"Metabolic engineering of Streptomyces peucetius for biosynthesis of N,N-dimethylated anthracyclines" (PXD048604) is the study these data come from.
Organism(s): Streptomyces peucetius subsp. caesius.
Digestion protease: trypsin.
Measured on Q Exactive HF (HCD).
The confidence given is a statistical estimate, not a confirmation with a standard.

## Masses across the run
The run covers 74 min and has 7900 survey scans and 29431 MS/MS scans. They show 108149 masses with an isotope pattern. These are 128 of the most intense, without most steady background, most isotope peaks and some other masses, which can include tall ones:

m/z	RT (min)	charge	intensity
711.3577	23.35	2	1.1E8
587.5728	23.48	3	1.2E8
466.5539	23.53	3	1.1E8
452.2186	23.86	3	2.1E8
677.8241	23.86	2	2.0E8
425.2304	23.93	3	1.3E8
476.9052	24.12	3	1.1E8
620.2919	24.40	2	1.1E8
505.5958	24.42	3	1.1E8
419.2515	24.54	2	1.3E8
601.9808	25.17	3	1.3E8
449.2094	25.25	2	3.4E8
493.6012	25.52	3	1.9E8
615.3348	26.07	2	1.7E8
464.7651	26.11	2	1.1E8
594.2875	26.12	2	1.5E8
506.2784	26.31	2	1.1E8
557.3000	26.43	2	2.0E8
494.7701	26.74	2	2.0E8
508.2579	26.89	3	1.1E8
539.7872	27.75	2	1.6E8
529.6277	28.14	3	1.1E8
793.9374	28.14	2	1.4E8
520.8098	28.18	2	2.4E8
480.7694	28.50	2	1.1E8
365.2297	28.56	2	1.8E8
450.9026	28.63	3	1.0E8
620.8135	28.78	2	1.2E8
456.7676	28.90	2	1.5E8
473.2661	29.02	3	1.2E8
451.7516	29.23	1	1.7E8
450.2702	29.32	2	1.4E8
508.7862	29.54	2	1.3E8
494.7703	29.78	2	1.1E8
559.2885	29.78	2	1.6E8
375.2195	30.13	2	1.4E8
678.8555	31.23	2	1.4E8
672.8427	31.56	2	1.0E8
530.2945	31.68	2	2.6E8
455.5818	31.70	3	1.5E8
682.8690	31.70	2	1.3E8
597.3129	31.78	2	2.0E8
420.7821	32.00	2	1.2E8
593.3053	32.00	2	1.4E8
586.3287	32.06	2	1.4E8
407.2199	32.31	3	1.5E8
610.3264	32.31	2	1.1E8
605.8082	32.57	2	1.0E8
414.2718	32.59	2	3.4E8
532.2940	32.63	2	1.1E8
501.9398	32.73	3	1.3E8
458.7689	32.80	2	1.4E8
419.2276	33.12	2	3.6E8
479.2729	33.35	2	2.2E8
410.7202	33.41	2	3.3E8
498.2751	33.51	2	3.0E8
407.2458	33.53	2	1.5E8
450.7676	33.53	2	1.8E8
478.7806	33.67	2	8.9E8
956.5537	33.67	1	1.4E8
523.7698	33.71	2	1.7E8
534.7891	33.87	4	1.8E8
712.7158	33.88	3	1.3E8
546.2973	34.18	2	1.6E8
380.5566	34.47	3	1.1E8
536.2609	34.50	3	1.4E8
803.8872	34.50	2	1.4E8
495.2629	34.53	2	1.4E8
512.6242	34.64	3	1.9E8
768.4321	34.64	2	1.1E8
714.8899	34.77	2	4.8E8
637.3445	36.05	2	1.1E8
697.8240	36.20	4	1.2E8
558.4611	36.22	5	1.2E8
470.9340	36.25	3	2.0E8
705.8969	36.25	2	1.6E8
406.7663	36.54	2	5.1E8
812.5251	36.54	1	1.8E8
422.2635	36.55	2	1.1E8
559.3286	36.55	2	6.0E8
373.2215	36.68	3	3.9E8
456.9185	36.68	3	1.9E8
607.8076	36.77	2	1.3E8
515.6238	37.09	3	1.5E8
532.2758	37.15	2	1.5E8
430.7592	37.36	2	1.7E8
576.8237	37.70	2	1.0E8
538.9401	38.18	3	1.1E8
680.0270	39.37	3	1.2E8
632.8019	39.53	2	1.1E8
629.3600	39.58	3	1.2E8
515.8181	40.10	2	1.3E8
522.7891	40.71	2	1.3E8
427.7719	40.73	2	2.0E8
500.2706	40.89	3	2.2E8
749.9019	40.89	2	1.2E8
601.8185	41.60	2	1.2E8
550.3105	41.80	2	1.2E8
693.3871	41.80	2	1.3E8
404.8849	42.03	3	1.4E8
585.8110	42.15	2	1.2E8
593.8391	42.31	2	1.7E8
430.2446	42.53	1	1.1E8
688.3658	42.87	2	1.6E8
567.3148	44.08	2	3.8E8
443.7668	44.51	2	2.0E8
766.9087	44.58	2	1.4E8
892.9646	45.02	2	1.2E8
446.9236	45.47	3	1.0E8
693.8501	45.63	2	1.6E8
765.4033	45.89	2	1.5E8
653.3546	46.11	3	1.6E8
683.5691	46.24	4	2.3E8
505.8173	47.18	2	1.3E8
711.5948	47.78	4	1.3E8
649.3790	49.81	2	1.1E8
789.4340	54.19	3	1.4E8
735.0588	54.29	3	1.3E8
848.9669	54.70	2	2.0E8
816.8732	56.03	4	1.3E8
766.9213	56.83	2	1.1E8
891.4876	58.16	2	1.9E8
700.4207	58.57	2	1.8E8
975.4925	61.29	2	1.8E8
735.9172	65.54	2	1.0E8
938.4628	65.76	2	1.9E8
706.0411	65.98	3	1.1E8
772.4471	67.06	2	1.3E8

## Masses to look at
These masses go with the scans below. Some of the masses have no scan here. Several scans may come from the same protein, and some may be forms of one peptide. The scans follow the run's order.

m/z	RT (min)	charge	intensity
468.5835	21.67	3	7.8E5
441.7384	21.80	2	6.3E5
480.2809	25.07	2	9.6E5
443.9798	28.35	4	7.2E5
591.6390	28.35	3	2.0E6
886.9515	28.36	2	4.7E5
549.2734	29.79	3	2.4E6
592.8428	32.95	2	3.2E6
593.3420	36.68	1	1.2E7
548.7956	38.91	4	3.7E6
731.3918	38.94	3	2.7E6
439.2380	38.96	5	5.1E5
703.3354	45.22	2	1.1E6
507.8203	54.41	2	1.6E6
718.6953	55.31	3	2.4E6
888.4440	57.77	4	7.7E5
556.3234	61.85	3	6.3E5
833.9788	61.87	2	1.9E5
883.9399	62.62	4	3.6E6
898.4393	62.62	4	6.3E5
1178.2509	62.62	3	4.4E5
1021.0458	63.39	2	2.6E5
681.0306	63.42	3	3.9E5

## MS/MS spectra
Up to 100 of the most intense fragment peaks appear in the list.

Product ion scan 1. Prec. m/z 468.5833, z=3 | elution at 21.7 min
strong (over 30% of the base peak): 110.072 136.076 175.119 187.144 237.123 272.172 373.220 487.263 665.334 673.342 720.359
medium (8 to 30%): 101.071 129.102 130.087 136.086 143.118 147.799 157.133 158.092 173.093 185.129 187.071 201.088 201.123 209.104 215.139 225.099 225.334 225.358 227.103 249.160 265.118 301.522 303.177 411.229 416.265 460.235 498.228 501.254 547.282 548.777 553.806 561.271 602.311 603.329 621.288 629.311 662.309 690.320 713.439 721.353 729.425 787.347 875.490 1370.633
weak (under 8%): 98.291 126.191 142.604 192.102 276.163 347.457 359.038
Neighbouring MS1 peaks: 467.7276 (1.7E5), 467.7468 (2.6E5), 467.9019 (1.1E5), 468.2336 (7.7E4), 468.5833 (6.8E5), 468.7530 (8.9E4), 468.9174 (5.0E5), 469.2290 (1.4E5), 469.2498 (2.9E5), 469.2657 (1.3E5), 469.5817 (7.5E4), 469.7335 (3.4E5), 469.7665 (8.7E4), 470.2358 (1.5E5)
Annotation: none
Suggested sequence: unassigned

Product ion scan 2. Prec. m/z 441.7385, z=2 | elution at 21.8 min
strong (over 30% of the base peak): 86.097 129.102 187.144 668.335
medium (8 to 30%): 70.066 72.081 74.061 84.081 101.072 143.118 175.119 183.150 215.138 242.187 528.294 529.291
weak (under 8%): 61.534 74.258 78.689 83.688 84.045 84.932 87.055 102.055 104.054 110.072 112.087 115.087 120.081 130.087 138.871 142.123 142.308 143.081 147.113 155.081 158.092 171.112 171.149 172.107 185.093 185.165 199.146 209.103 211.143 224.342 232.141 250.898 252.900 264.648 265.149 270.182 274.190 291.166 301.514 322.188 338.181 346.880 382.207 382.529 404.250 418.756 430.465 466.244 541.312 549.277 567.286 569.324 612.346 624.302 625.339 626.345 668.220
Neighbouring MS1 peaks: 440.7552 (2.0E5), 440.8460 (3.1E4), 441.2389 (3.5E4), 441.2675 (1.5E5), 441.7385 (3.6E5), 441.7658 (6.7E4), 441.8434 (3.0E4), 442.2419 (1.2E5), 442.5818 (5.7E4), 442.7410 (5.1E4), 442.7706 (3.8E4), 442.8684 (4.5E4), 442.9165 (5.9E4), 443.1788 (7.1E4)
Annotation: y1 = 175.119 | y2 = 338.181 | y3 = 466.244 | y4 = 567.286 | y5 = 668.335 | b2 = 215.138 | y1-NH3 = 158.092 | y4-H2O = 549.277 | y6-H2O(2+) = 382.207 | a1 = 74.061 | a2 = 187.144 | Q-NH3 immonium = 84.045 | L/I immonium = 86.097 | Q immonium = 101.072 | R-NH3 immonium = 112.087
Suggested sequence: TITTQYR
Chance of being right: 0.99
Also possible: -

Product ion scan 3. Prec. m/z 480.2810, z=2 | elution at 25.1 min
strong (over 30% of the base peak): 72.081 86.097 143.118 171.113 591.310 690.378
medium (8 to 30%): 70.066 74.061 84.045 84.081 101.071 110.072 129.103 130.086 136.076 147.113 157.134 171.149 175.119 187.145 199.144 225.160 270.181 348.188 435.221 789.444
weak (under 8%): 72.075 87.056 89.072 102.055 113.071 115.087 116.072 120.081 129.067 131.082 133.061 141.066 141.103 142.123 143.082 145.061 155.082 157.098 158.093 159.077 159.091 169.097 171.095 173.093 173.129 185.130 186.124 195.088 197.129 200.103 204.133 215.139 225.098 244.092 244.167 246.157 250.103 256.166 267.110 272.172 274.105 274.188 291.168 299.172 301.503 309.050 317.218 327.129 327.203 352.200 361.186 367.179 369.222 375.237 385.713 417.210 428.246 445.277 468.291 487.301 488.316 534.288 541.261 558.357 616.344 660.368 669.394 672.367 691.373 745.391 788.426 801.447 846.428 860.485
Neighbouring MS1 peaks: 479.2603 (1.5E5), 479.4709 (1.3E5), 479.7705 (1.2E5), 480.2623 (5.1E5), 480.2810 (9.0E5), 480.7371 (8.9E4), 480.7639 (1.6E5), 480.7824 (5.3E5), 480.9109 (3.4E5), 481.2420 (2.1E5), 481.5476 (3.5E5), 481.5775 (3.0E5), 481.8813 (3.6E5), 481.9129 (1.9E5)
Annotation: y1 = 147.113 | y2 = 204.133 | y3 = 291.168 | y4 = 348.188 | y5 = 435.221 | y6 = 534.288 | y7 = 591.310 | y8 = 690.378 | y9 = 789.444 | y10 = 860.485 | b2 = 171.113 | b3 = 270.181 | b8 = 669.394 | y1-H2O = 129.103 | y1-NH3 = 130.086 | y2-H2O = 186.124 | y5-H2O = 417.210 | y8-H2O = 672.367 | a2 = 143.118 | int SG = 145.061 | int VG = 157.098 | int VV-CO = 171.149 | int VV = 199.144 | int VVG = 256.166 | int AVVG = 327.203 | V immonium = 72.081 | K-NH3 immonium = 84.081
Suggested sequence: VAVVGVSGSGK
Chance of being right: 0.99
Also possible: -

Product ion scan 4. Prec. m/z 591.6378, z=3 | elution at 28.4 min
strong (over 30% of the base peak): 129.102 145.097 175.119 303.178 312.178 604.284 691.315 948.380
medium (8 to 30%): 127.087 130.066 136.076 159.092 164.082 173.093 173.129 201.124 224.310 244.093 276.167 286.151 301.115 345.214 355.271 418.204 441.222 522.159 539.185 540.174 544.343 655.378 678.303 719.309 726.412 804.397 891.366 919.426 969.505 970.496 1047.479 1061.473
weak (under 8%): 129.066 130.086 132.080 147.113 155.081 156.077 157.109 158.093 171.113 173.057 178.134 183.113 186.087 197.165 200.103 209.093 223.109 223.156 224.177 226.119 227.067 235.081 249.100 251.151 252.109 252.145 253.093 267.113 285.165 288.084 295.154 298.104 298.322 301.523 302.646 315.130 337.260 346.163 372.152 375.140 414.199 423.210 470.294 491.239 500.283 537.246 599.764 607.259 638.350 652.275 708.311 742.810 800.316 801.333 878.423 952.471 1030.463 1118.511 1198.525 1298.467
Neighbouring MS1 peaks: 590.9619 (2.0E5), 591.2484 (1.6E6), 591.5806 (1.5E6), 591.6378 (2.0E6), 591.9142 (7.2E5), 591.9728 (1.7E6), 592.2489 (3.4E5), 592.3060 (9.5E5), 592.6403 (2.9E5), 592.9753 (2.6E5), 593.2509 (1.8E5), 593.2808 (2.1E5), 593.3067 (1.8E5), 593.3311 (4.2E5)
Annotation: y1 = 175.119 | y2 = 312.178 | y3 = 441.222 | y4 = 604.284 | y4(2+) = 302.646 | y5 = 691.315 | y5(2+) = 346.163 | y6 = 804.397 | y7 = 919.426 | y8 = 1047.479 | y9 = 1118.511 | b3 = 355.271 | b4 = 470.294 | b6 = 655.378 | b7 = 726.412 | b9 = 969.505 | y1-H2O = 157.109 | y1-NH3 = 158.093 | y2-NH3 = 295.154 | y3-H2O = 423.210 | y8-NH3 = 1030.463 | b2-H2O = 224.177 | b3-H2O = 337.260 | b6-NH3 = 638.350 | b9-NH3 = 952.471 | int DGQ = 301.115 | int AQD = 315.130 | int DGQA = 372.152 | int IDGQ = 414.199 | Y immonium = 136.076
Suggested sequence: KLIDGQAQDISYEHR
Chance of being right: 0.99
Also possible: -

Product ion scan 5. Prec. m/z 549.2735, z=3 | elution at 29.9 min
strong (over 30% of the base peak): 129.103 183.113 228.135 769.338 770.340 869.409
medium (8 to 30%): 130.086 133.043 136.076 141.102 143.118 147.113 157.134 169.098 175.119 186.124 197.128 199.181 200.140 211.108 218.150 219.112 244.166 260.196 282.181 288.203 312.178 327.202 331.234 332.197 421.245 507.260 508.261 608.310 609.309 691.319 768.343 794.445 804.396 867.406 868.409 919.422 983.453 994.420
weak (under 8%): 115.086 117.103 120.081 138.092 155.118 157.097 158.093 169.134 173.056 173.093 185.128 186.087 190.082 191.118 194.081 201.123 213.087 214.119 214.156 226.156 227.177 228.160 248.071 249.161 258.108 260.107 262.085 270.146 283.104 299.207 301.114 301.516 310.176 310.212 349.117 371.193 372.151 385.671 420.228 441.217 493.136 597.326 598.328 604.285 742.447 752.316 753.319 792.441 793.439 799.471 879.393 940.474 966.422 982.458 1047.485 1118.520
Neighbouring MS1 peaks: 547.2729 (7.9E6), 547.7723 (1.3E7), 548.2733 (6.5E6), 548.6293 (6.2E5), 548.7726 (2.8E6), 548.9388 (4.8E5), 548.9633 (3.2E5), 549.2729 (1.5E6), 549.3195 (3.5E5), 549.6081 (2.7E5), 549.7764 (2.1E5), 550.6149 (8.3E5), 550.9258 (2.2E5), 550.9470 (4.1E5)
Annotation: y1 = 175.119 | y2 = 312.178 | y3 = 441.217 | y4 = 604.285 | y5 = 691.319 | y6 = 804.396 | y7 = 919.422 | y8 = 1047.485 | y9 = 1118.520 | b2 = 227.177 | b6 = 598.328 | y1-NH3 = 158.093 | a2 = 199.181 | Y immonium = 136.076
Suggested sequence: LIDGQAQDISYEHR isolated at M+1
Chance of being right: 0.90
Also possible: -

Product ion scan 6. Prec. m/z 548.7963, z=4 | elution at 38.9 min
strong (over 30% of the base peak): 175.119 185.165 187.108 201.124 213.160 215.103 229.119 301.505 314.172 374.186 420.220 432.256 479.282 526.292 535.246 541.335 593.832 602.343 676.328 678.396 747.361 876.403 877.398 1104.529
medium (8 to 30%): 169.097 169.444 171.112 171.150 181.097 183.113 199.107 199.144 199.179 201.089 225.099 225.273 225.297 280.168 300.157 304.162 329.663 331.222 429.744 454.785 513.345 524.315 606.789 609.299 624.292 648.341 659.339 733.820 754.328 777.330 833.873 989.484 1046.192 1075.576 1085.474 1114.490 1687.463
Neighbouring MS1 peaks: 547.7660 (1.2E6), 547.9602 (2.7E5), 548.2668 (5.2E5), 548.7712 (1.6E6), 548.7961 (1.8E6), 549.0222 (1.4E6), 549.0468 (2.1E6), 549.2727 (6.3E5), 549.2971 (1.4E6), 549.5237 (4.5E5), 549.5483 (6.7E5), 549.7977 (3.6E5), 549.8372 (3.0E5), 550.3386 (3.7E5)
Annotation: y1 = 175.119 | y2 = 304.162 | y3 = 432.256 | y5 = 676.328 | y6 = 747.361 | y6(2+) = 374.186 | y7 = 876.403 | y8 = 989.484 | y9 = 1104.529 | y10(2+) = 609.299 | b5 = 541.335 | b6 = 678.396 | b11(2+) = 602.343 | y5-H2O(2+) = 329.663 | b2-NH3 = 169.097 | b5-NH3 = 524.315 | b8-H2O(2+) = 429.744 | b9-H2O(2+) = 479.282 | b11-NH3(2+) = 593.832 | int GEL = 300.157
Suggested sequence: KGELIHPTVIDIEAEDKER
Chance of being right: 0.99
Also possible: -
Further peaks fit a co-eluting peptide: VDVVLLSHDEHADNLDTSGR (4+, m/z 548.77): b2 = 215.103 | b3 = 314.172 | y4 = 420.220 | y5 = 535.246 | y8 = 877.398

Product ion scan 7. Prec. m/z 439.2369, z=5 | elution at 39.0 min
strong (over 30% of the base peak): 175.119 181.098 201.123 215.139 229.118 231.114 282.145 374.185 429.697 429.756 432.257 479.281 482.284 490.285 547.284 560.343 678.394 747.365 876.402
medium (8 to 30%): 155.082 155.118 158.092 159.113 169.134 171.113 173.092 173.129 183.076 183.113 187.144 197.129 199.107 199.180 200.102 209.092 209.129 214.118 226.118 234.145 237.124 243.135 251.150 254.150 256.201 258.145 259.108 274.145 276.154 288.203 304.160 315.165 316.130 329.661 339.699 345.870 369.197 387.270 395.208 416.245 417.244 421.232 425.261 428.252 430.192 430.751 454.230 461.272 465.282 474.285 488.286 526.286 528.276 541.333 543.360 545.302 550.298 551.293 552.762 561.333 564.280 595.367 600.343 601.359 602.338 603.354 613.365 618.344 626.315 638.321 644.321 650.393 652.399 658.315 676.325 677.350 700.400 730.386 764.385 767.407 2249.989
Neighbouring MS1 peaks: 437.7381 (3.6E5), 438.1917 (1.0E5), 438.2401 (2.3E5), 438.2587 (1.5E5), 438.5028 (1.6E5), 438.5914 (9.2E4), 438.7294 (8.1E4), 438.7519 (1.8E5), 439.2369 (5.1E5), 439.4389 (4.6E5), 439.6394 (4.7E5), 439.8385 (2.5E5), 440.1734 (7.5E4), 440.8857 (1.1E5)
Same neutral mass as scan 6, at another charge and at about the same time. Shared peaks include that scan's b11(2+), y1, y2, y3, y5, y6, y6(2+) and y7.
Annotation: y1 = 175.119 | y2 = 304.160 | y3 = 432.257 | y4 = 547.284 | y4(2+) = 274.145 | y5 = 676.325 | y6 = 747.365 | y6(2+) = 374.185 | y7 = 876.402 | y9(2+) = 552.762 | b3 = 315.165 | b4 = 428.252 | b5 = 541.333 | b6 = 678.394 | b6(2+) = 339.699 | b9(2+) = 488.286 | b11(2+) = 602.338 | y1-NH3 = 158.092 | y5-H2O = 658.315 | y5-H2O(2+) = 329.661 | y7-H2O(2+) = 429.697 | y7-NH3(2+) = 430.192 | b9-H2O(2+) = 479.281 | int PTVID = 526.286
Suggested sequence: KGELIHPTVIDIEAEDKER
Chance of being right: 0.99
Also possible: -

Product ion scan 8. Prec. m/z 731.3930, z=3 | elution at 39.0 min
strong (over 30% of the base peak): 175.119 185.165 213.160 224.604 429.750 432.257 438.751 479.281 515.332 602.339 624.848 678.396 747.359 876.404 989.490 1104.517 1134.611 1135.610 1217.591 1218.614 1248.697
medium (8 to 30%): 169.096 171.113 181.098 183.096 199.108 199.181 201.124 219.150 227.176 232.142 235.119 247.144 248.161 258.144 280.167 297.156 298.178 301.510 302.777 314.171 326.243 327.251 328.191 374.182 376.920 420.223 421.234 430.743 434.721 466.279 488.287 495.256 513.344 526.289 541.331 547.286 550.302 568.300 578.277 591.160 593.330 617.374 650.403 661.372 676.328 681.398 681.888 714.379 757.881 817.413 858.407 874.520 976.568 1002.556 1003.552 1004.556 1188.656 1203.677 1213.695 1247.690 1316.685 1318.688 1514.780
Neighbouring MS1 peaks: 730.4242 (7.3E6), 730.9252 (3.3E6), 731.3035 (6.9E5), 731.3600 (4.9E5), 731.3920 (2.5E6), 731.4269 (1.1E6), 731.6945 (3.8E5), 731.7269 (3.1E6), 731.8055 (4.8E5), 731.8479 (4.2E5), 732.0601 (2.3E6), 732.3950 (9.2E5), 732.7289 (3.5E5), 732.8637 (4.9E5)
The same neutral mass as scan 6, at another charge and at about the same time. Recurring here: scan 6's y1, y3, y5, y6, y6(2+), y7, y8 and y9.
Annotation: y1 = 175.119 | y3 = 432.257 | y4 = 547.286 | y5 = 676.328 | y6 = 747.359 | y6(2+) = 374.182 | y7 = 876.404 | y8 = 989.490 | y8(2+) = 495.256 | y9 = 1104.517 | y10 = 1217.591 | y11 = 1316.685 | y13 = 1514.780 | y13(2+) = 757.881 | b5 = 541.331 | b6 = 678.396 | b8(2+) = 438.751 | b9(2+) = 488.287 | b11 = 1203.677 | b11(2+) = 602.339 | y7-H2O = 858.407 | y14-H2O(2+) = 817.413 | b2-NH3 = 169.096 | b3-H2O = 297.156 | b6-NH3 = 661.372 | b8-H2O(2+) = 429.750 | b9-H2O(2+) = 479.281 | b11-H2O(2+) = 593.330 | a6 = 650.403 | int PT-CO = 171.113 | int PT-H2O = 181.098 | int VI-CO = 185.165 | int PT = 199.108 | int LI-CO = 199.181 | int TV = 201.124 | int VI = 213.160 | int LI = 227.176 | int HP = 235.119 | int KE = 258.144 | int PTV-H2O = 280.167 | int PTV = 298.178 | int IEA = 314.171 | int PTVID = 526.289
Suggested sequence: KGELIHPTVIDIEAEDKER
Chance of being right: 0.99
Also possible: -

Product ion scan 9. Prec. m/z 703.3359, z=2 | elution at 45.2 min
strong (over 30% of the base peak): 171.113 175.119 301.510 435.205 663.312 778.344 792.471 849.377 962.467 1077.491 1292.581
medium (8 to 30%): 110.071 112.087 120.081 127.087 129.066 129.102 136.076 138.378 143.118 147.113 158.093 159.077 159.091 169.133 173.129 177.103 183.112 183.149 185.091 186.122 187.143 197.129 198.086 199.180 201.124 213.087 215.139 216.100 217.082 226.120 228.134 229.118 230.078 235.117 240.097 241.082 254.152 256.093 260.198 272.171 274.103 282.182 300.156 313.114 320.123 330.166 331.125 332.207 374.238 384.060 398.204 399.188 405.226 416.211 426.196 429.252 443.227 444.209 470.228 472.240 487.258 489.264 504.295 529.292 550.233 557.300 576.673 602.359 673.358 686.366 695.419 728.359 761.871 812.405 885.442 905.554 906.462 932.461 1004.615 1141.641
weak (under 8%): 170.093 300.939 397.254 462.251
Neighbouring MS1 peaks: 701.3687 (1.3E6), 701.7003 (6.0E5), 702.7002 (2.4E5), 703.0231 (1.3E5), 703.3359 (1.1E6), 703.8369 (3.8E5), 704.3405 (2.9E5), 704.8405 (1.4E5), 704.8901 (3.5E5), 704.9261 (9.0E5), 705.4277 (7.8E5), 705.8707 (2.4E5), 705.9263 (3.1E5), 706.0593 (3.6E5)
Annotation: y1 = 175.119 | y3 = 435.205 | y4 = 550.233 | y5 = 663.312 | y6 = 778.344 | y7 = 849.377 | y8 = 962.467 | y9 = 1077.491 | y12 = 1292.581 | b2 = 171.113 | b3 = 228.134 | b5 = 444.209 | b6 = 557.300 | y1-NH3 = 158.093 | b5-H2O = 426.196 | a2 = 143.118 | int GGT-H2O = 198.086 | int GGT = 216.100 | int GTD-H2O = 256.093 | int GTD = 274.103 | int DLA = 300.156 | int TDL = 330.166 | int GGTD = 331.125 | R-NH3 immonium = 112.087
Suggested sequence: IGGTDLADLDMER
Chance of being right: 0.99
Also possible: -

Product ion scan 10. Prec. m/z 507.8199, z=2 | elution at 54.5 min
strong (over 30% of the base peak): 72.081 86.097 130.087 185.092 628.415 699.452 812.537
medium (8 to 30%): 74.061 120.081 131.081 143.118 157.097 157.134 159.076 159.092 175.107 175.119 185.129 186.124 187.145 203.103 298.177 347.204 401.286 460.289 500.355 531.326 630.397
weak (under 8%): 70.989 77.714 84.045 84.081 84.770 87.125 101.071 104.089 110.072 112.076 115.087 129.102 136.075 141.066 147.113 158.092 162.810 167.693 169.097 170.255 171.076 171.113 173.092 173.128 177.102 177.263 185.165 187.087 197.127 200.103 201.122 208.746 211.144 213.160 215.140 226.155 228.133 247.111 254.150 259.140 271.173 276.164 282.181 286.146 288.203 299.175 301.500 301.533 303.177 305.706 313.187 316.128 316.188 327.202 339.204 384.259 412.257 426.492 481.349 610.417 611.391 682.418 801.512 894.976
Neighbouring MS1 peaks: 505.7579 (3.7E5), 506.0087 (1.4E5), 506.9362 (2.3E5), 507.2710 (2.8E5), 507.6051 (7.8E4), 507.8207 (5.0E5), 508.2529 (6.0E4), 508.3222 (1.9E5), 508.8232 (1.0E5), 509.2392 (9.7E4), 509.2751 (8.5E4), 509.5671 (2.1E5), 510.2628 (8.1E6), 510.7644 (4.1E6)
Annotation: y1 = 175.119 | y2 = 288.203 | y3 = 401.286 | y4 = 500.355 | y5 = 628.415 | y6 = 699.452 | y7 = 812.537 | b2 = 203.103 | b3 = 316.188 | y1-NH3 = 158.092 | y2-NH3 = 271.173 | y3-NH3 = 384.259 | y5-NH3 = 611.391 | b2-H2O = 185.092 | b3-H2O = 298.177 | a1 = 74.061 | a2 = 175.107 | int LA-CO = 157.134 | int LA = 185.129 | int VL-CO = 185.165 | int TL-CO = 187.145 | int TL-H2O = 197.127 | int AQ = 200.103 | int VL = 213.160 | int TL = 215.140 | int QV = 228.133 | int LAQ = 313.187 | int LAQV = 412.257 | V immonium = 72.081 | Q-NH3 immonium = 84.045 | L/I immonium = 86.097 | Q immonium = 101.071
Suggested sequence: TTLAQVLLR
Chance of being right: 0.99
Also possible: -
Further peaks fit a co-eluting peptide: SAWEGTGSLVALATR (3+, m/z 506.94): b2 = 159.076 | y3 = 347.204 | y4 = 460.289 | y5 = 531.326 | y6 = 630.397

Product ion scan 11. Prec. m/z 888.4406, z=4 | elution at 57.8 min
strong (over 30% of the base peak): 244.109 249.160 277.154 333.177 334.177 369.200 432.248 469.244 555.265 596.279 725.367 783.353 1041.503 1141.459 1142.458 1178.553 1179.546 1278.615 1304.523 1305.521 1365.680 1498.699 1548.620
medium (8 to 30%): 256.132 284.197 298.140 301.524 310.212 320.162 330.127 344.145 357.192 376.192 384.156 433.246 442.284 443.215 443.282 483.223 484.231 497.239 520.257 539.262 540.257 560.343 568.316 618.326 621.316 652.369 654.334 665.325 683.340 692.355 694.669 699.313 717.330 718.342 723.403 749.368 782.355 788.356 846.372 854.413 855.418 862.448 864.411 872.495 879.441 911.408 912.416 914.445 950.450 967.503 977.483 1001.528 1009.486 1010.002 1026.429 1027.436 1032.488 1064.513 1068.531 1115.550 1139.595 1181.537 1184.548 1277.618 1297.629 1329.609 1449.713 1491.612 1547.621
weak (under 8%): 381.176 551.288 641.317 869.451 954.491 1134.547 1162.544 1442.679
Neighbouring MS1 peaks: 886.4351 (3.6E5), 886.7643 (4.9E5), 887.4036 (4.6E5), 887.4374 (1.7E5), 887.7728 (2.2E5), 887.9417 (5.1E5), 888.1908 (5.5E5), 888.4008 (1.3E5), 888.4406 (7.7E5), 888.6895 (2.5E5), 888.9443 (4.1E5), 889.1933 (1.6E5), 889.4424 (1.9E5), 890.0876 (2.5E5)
Annotation: y3 = 369.200 | y4 = 484.231 | y5 = 555.265 | y6 = 654.334 | y7 = 725.367 | y8 = 854.413 | y9 = 967.503 | y10 = 1068.531 | y11 = 1139.595 | y13 = 1365.680 | y13(2+) = 683.340 | y16(2+) = 864.411 | y20(2+) = 1041.503 | y20(3+) = 694.669 | y21(3+) = 718.342 | b6 = 692.355 | b7 = 855.418 | b8 = 954.491 | b10 = 1184.548 | b11 = 1297.629 | y9-NH3 = 950.450 | y20-H2O(2+) = 1032.488 | b8-NH3(2+) = 469.244 | b13-H2O = 1449.713 | b19-H2O(2+) = 1010.002 | int PGT = 256.132 | int LVA = 284.197 | int PEA = 298.140 | int VDD = 330.127 | int DDL = 344.145 | int VDDL = 443.215 | int PEATLE = 641.317
Suggested sequence: AYKDTLYVDDLVAPGTVNTM(ox)PEATLEAVADHGR isolated at M+2
Chance of being right: 0.99
Also possible: -

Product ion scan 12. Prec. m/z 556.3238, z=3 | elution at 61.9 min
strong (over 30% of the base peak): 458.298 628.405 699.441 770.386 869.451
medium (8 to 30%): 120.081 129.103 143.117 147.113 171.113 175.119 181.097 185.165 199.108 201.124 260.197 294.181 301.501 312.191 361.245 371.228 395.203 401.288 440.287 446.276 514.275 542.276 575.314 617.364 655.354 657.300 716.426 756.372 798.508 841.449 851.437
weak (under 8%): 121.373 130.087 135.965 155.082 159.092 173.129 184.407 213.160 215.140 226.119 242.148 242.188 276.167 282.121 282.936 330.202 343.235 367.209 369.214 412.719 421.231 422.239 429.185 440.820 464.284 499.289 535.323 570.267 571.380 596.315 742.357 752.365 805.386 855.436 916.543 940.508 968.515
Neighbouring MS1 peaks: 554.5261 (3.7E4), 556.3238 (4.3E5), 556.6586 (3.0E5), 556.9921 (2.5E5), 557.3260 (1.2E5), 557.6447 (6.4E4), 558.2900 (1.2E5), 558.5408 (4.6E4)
Annotation: y1 = 147.113 | y2 = 260.197 | y3 = 361.245 | y4 = 458.298 | y5 = 571.380 | y6 = 628.405 | y7 = 699.441 | y8 = 798.508 | b2 = 201.124 | b4 = 395.203 | b5 = 542.276 | b6 = 655.354 | b7 = 770.386 | b8 = 869.451 | b9 = 968.515 | y1-H2O = 129.103 | y1-NH3 = 130.087 | y2-H2O = 242.188 | y3-H2O = 343.235 | y4-H2O = 440.287 | b7-H2O = 752.365 | b8-H2O = 851.437 | a2 = 173.129 | a4 = 367.209 | a5 = 514.275 | int VA-CO = 143.117 | int VA = 171.113 | int PT-H2O = 181.097 | int PT = 199.108 | int TL = 215.140 | int AGL = 242.148 | int SGH = 282.121 | int LPT-H2O = 294.181 | int LPT = 312.191 | int GLPT = 369.214 | int SGHF = 429.185 | F immonium = 120.081
Suggested sequence: LSGHFLDVVAGLPTLK
Chance of being right: 0.99
Also possible: -
Further peaks fit a co-eluting peptide: QALGPEGTSLVTDILR (3+, m/z 557.31): y1 = 175.119 | y3 = 401.288 | y5 = 617.364 | y6 = 716.426 | y8 = 916.543

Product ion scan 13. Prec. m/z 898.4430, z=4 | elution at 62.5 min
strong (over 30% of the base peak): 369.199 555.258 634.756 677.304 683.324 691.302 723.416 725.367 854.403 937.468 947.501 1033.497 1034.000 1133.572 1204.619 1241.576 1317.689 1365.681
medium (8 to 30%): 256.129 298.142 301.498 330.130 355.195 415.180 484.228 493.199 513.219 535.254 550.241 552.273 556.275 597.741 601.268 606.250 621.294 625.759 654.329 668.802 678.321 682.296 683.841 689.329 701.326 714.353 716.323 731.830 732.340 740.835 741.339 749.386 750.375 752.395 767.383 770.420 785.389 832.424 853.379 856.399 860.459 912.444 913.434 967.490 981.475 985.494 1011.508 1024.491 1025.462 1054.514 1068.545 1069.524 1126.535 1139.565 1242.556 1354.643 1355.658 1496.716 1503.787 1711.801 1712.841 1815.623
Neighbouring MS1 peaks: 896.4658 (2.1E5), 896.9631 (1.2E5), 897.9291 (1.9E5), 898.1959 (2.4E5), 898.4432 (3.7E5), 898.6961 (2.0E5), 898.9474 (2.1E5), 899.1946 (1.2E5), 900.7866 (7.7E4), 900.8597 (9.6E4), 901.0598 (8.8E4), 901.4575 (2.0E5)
Annotation: y3 = 369.199 | y4 = 484.228 | y5 = 555.258 | y6 = 654.329 | y7 = 725.367 | y8 = 854.403 | y9 = 967.490 | y10 = 1068.545 | y11 = 1139.565 | y13 = 1365.681 | y14 = 1496.716 | y16 = 1711.801 | y16(2+) = 856.399 | y20(2+) = 1033.497 | y20(3+) = 689.329 | y28(3+) = 985.494 | b6 = 750.375 | b7 = 913.434 | b10 = 1242.556 | b11 = 1355.658 | b11(2+) = 678.321 | y20-H2O(2+) = 1024.491 | int PGT = 256.129 | int PEA = 298.142 | int VDD = 330.130 | int PGTV = 355.195 | y20(2+) iso1 = 1034.000
Suggested sequence: AYK(cm)DTLYVDDLVAPGTVNTMPEATLEAVADHGR
Chance of being right: 0.65
Also possible: -

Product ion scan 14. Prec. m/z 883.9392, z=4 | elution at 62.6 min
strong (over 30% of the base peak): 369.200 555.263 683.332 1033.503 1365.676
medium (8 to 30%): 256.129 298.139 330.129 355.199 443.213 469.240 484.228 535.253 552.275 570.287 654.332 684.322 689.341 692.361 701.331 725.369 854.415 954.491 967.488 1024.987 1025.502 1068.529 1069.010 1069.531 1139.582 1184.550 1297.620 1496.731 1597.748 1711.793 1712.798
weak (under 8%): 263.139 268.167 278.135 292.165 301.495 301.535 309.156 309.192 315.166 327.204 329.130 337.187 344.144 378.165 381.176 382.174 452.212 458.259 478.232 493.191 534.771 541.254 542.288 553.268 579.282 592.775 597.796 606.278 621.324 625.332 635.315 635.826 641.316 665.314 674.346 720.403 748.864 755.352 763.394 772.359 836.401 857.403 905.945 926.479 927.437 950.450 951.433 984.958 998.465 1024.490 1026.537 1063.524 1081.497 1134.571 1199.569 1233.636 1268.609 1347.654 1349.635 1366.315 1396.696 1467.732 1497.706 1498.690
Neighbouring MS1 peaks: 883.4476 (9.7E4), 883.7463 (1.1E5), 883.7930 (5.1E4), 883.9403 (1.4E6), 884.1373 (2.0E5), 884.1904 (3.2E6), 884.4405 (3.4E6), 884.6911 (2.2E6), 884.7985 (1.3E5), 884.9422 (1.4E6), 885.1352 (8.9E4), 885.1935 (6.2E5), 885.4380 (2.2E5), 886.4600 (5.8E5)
Annotation: y3 = 369.200 | y4 = 484.228 | y5 = 555.263 | y5(2+) = 278.135 | y6 = 654.332 | y7 = 725.369 | y8 = 854.415 | y9 = 967.488 | y10 = 1068.529 | y10(2+) = 534.771 | y11 = 1139.582 | y11(2+) = 570.287 | y12 = 1268.609 | y13 = 1365.676 | y13(2+) = 683.332 | y14 = 1496.731 | y14(2+) = 748.864 | y15 = 1597.748 | y16 = 1711.793 | y17(2+) = 905.945 | y19(2+) = 984.958 | y20(2+) = 1033.503 | y20(3+) = 689.341 | y21(2+) = 1069.010 | b4 = 478.232 | b5 = 579.282 | b6 = 692.361 | b8 = 954.491 | b9 = 1069.531 | b9(2+) = 535.253 | b10 = 1184.550 | b10(2+) = 592.775 | b11 = 1297.620 | b12 = 1396.696 | b13 = 1467.732 | y8-H2O = 836.401 | y13-H2O = 1347.654 | y20-H2O(2+) = 1024.490 | y20-NH3(2+) = 1024.987 | b6-H2O = 674.346 | b8-NH3(2+) = 469.240 | int PGT = 256.129 | int YV = 263.139 | int VAP = 268.167 | int YK = 292.165 | int PEA = 298.139 | int TVN = 315.166 | int VDD = 330.129 | int DDL = 344.144 | int PGTV = 355.199 | int YVD = 378.165 | int VDDL = 443.213 | int KDTL = 458.259 | int YVDD = 493.191 | int PEATLE = 641.316 | y16 iso1 = 1712.798
Suggested sequence: AYKDTLYVDDLVAPGTVNTMPEATLEAVADHGR
Chance of being right: 0.99
Also possible: -

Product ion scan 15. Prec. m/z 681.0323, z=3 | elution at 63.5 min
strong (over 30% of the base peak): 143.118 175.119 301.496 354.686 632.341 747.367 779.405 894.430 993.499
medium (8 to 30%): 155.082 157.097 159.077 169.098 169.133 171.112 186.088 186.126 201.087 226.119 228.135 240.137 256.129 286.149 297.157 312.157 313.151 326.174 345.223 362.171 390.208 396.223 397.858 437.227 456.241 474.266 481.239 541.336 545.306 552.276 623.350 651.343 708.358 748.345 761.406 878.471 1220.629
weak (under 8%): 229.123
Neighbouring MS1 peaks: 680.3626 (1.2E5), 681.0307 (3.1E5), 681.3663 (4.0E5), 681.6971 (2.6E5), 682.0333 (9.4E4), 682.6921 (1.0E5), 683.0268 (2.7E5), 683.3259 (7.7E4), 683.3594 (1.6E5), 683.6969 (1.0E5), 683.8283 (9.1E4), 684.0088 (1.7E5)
Annotation: y1 = 175.119 | y3 = 345.223 | y4 = 474.266 | y5 = 545.306 | y6 = 632.341 | y7 = 747.367 | y8 = 894.430 | y9 = 993.499 | y12 = 1220.629 | b2 = 171.112 | b8 = 651.343 | b11 = 878.471 | y4-NH3(2+) = 229.123 | a2 = 143.118 | a8 = 623.350 | int PG = 155.082 | int VG = 157.097 | int AS = 159.077 | int PA = 169.098 | int AE = 201.087 | int PGA = 226.119 | int AVG = 228.135 | int PAS = 256.129 | int PGAA = 297.157 | int ASPG = 313.151 | int VFD = 362.171 | int PGAAV = 396.223 | int PASPGA = 481.239
Suggested sequence: GIPASPGAAVGAVVFDSAEAVR
Chance of being right: 0.99
Also possible: -

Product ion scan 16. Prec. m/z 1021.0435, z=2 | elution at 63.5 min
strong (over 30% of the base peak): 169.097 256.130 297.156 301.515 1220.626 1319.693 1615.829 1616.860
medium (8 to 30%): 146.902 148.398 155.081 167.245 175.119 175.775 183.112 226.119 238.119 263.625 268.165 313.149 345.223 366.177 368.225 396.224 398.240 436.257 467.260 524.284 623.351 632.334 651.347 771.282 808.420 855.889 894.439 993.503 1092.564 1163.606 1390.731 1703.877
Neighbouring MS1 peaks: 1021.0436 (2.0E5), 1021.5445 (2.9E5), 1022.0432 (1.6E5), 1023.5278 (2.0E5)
Same neutral mass as scan 15, in a different charge state and at about the same time. Recurring here: that scan's b8, y1, y3, y6, y8, y9 and y12.
Annotation: y1 = 175.119 | y3 = 345.223 | y6 = 632.334 | y8 = 894.439 | y9 = 993.503 | y10 = 1092.564 | y11 = 1163.606 | y12 = 1220.626 | y13 = 1319.693 | y14 = 1390.731 | y17 = 1615.829 | y17(2+) = 808.420 | b3 = 268.165 | b8 = 651.347 | a8 = 623.351 | int PG = 155.081 | int PA = 169.097 | int PGA = 226.119 | int PAS-H2O = 238.119 | int PAS = 256.130 | int PGAA = 297.156 | int ASPG = 313.149 | int PGAAV = 396.224
Suggested sequence: GIPASPGAAVGAVVFDSAEAVR
Chance of being right: 0.99
Also possible: -

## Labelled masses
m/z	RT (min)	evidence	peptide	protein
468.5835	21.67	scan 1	unknown	-
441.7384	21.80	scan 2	TITTQYR	cydD
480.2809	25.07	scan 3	VAVVGVSGSGK	cydD
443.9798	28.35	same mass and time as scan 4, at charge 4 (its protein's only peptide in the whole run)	KLIDGQAQDISYEHR	Polyprenyl synthetase family protein (A0ABY6IIA5) (rests on one peptide)
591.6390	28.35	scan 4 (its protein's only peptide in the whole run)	KLIDGQAQDISYEHR	Polyprenyl synthetase family protein (A0ABY6IIA5) (rests on one peptide)
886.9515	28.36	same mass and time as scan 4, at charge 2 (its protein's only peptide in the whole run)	KLIDGQAQDISYEHR	Polyprenyl synthetase family protein (A0ABY6IIA5) (rests on one peptide)
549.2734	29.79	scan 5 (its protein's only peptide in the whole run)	LIDGQAQDISYEHR isolated at M+1	Polyprenyl synthetase family protein (A0ABY6IIA5) (rests on one peptide)
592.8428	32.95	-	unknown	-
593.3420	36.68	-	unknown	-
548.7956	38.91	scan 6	KGELIHPTVIDIEAEDKER	-
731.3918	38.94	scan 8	KGELIHPTVIDIEAEDKER	-
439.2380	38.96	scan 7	KGELIHPTVIDIEAEDKER	-
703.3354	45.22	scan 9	IGGTDLADLDMER	cydD
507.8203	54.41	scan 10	TTLAQVLLR	cydD
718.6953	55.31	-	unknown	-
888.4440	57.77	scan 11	AYKDTLYVDDLVAPGTVNTM(ox)PEATLEAVADHGR isolated at M+2	-
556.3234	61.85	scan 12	LSGHFLDVVAGLPTLK	cydD
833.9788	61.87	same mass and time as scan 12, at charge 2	LSGHFLDVVAGLPTLK	cydD
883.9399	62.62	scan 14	AYKDTLYVDDLVAPGTVNTMPEATLEAVADHGR	-
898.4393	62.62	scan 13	AYK(cm)DTLYVDDLVAPGTVNTMPEATLEAVADHGR (uncertain)	-
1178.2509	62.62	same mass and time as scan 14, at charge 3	AYKDTLYVDDLVAPGTVNTMPEATLEAVADHGR	-
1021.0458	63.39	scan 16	GIPASPGAAVGAVVFDSAEAVR	-
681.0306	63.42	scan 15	GIPASPGAAVGAVVFDSAEAVR	-

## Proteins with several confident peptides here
- Scans 2, 3, 9, 10 and 12: 5 peptides of Thiol reductant ABC exporter subunit CydD (cydD, A0ABY6IBY4). These scans cover residues 206-221, 235-241, 403-415 and 963-982 of its 1219 residues.
- Scans 4 and 5: 2 peptides of Polyprenyl synthetase family protein (OGH68_32850, A0ABY6IIA5). These scans cover residues 168-182 of its 358 residues.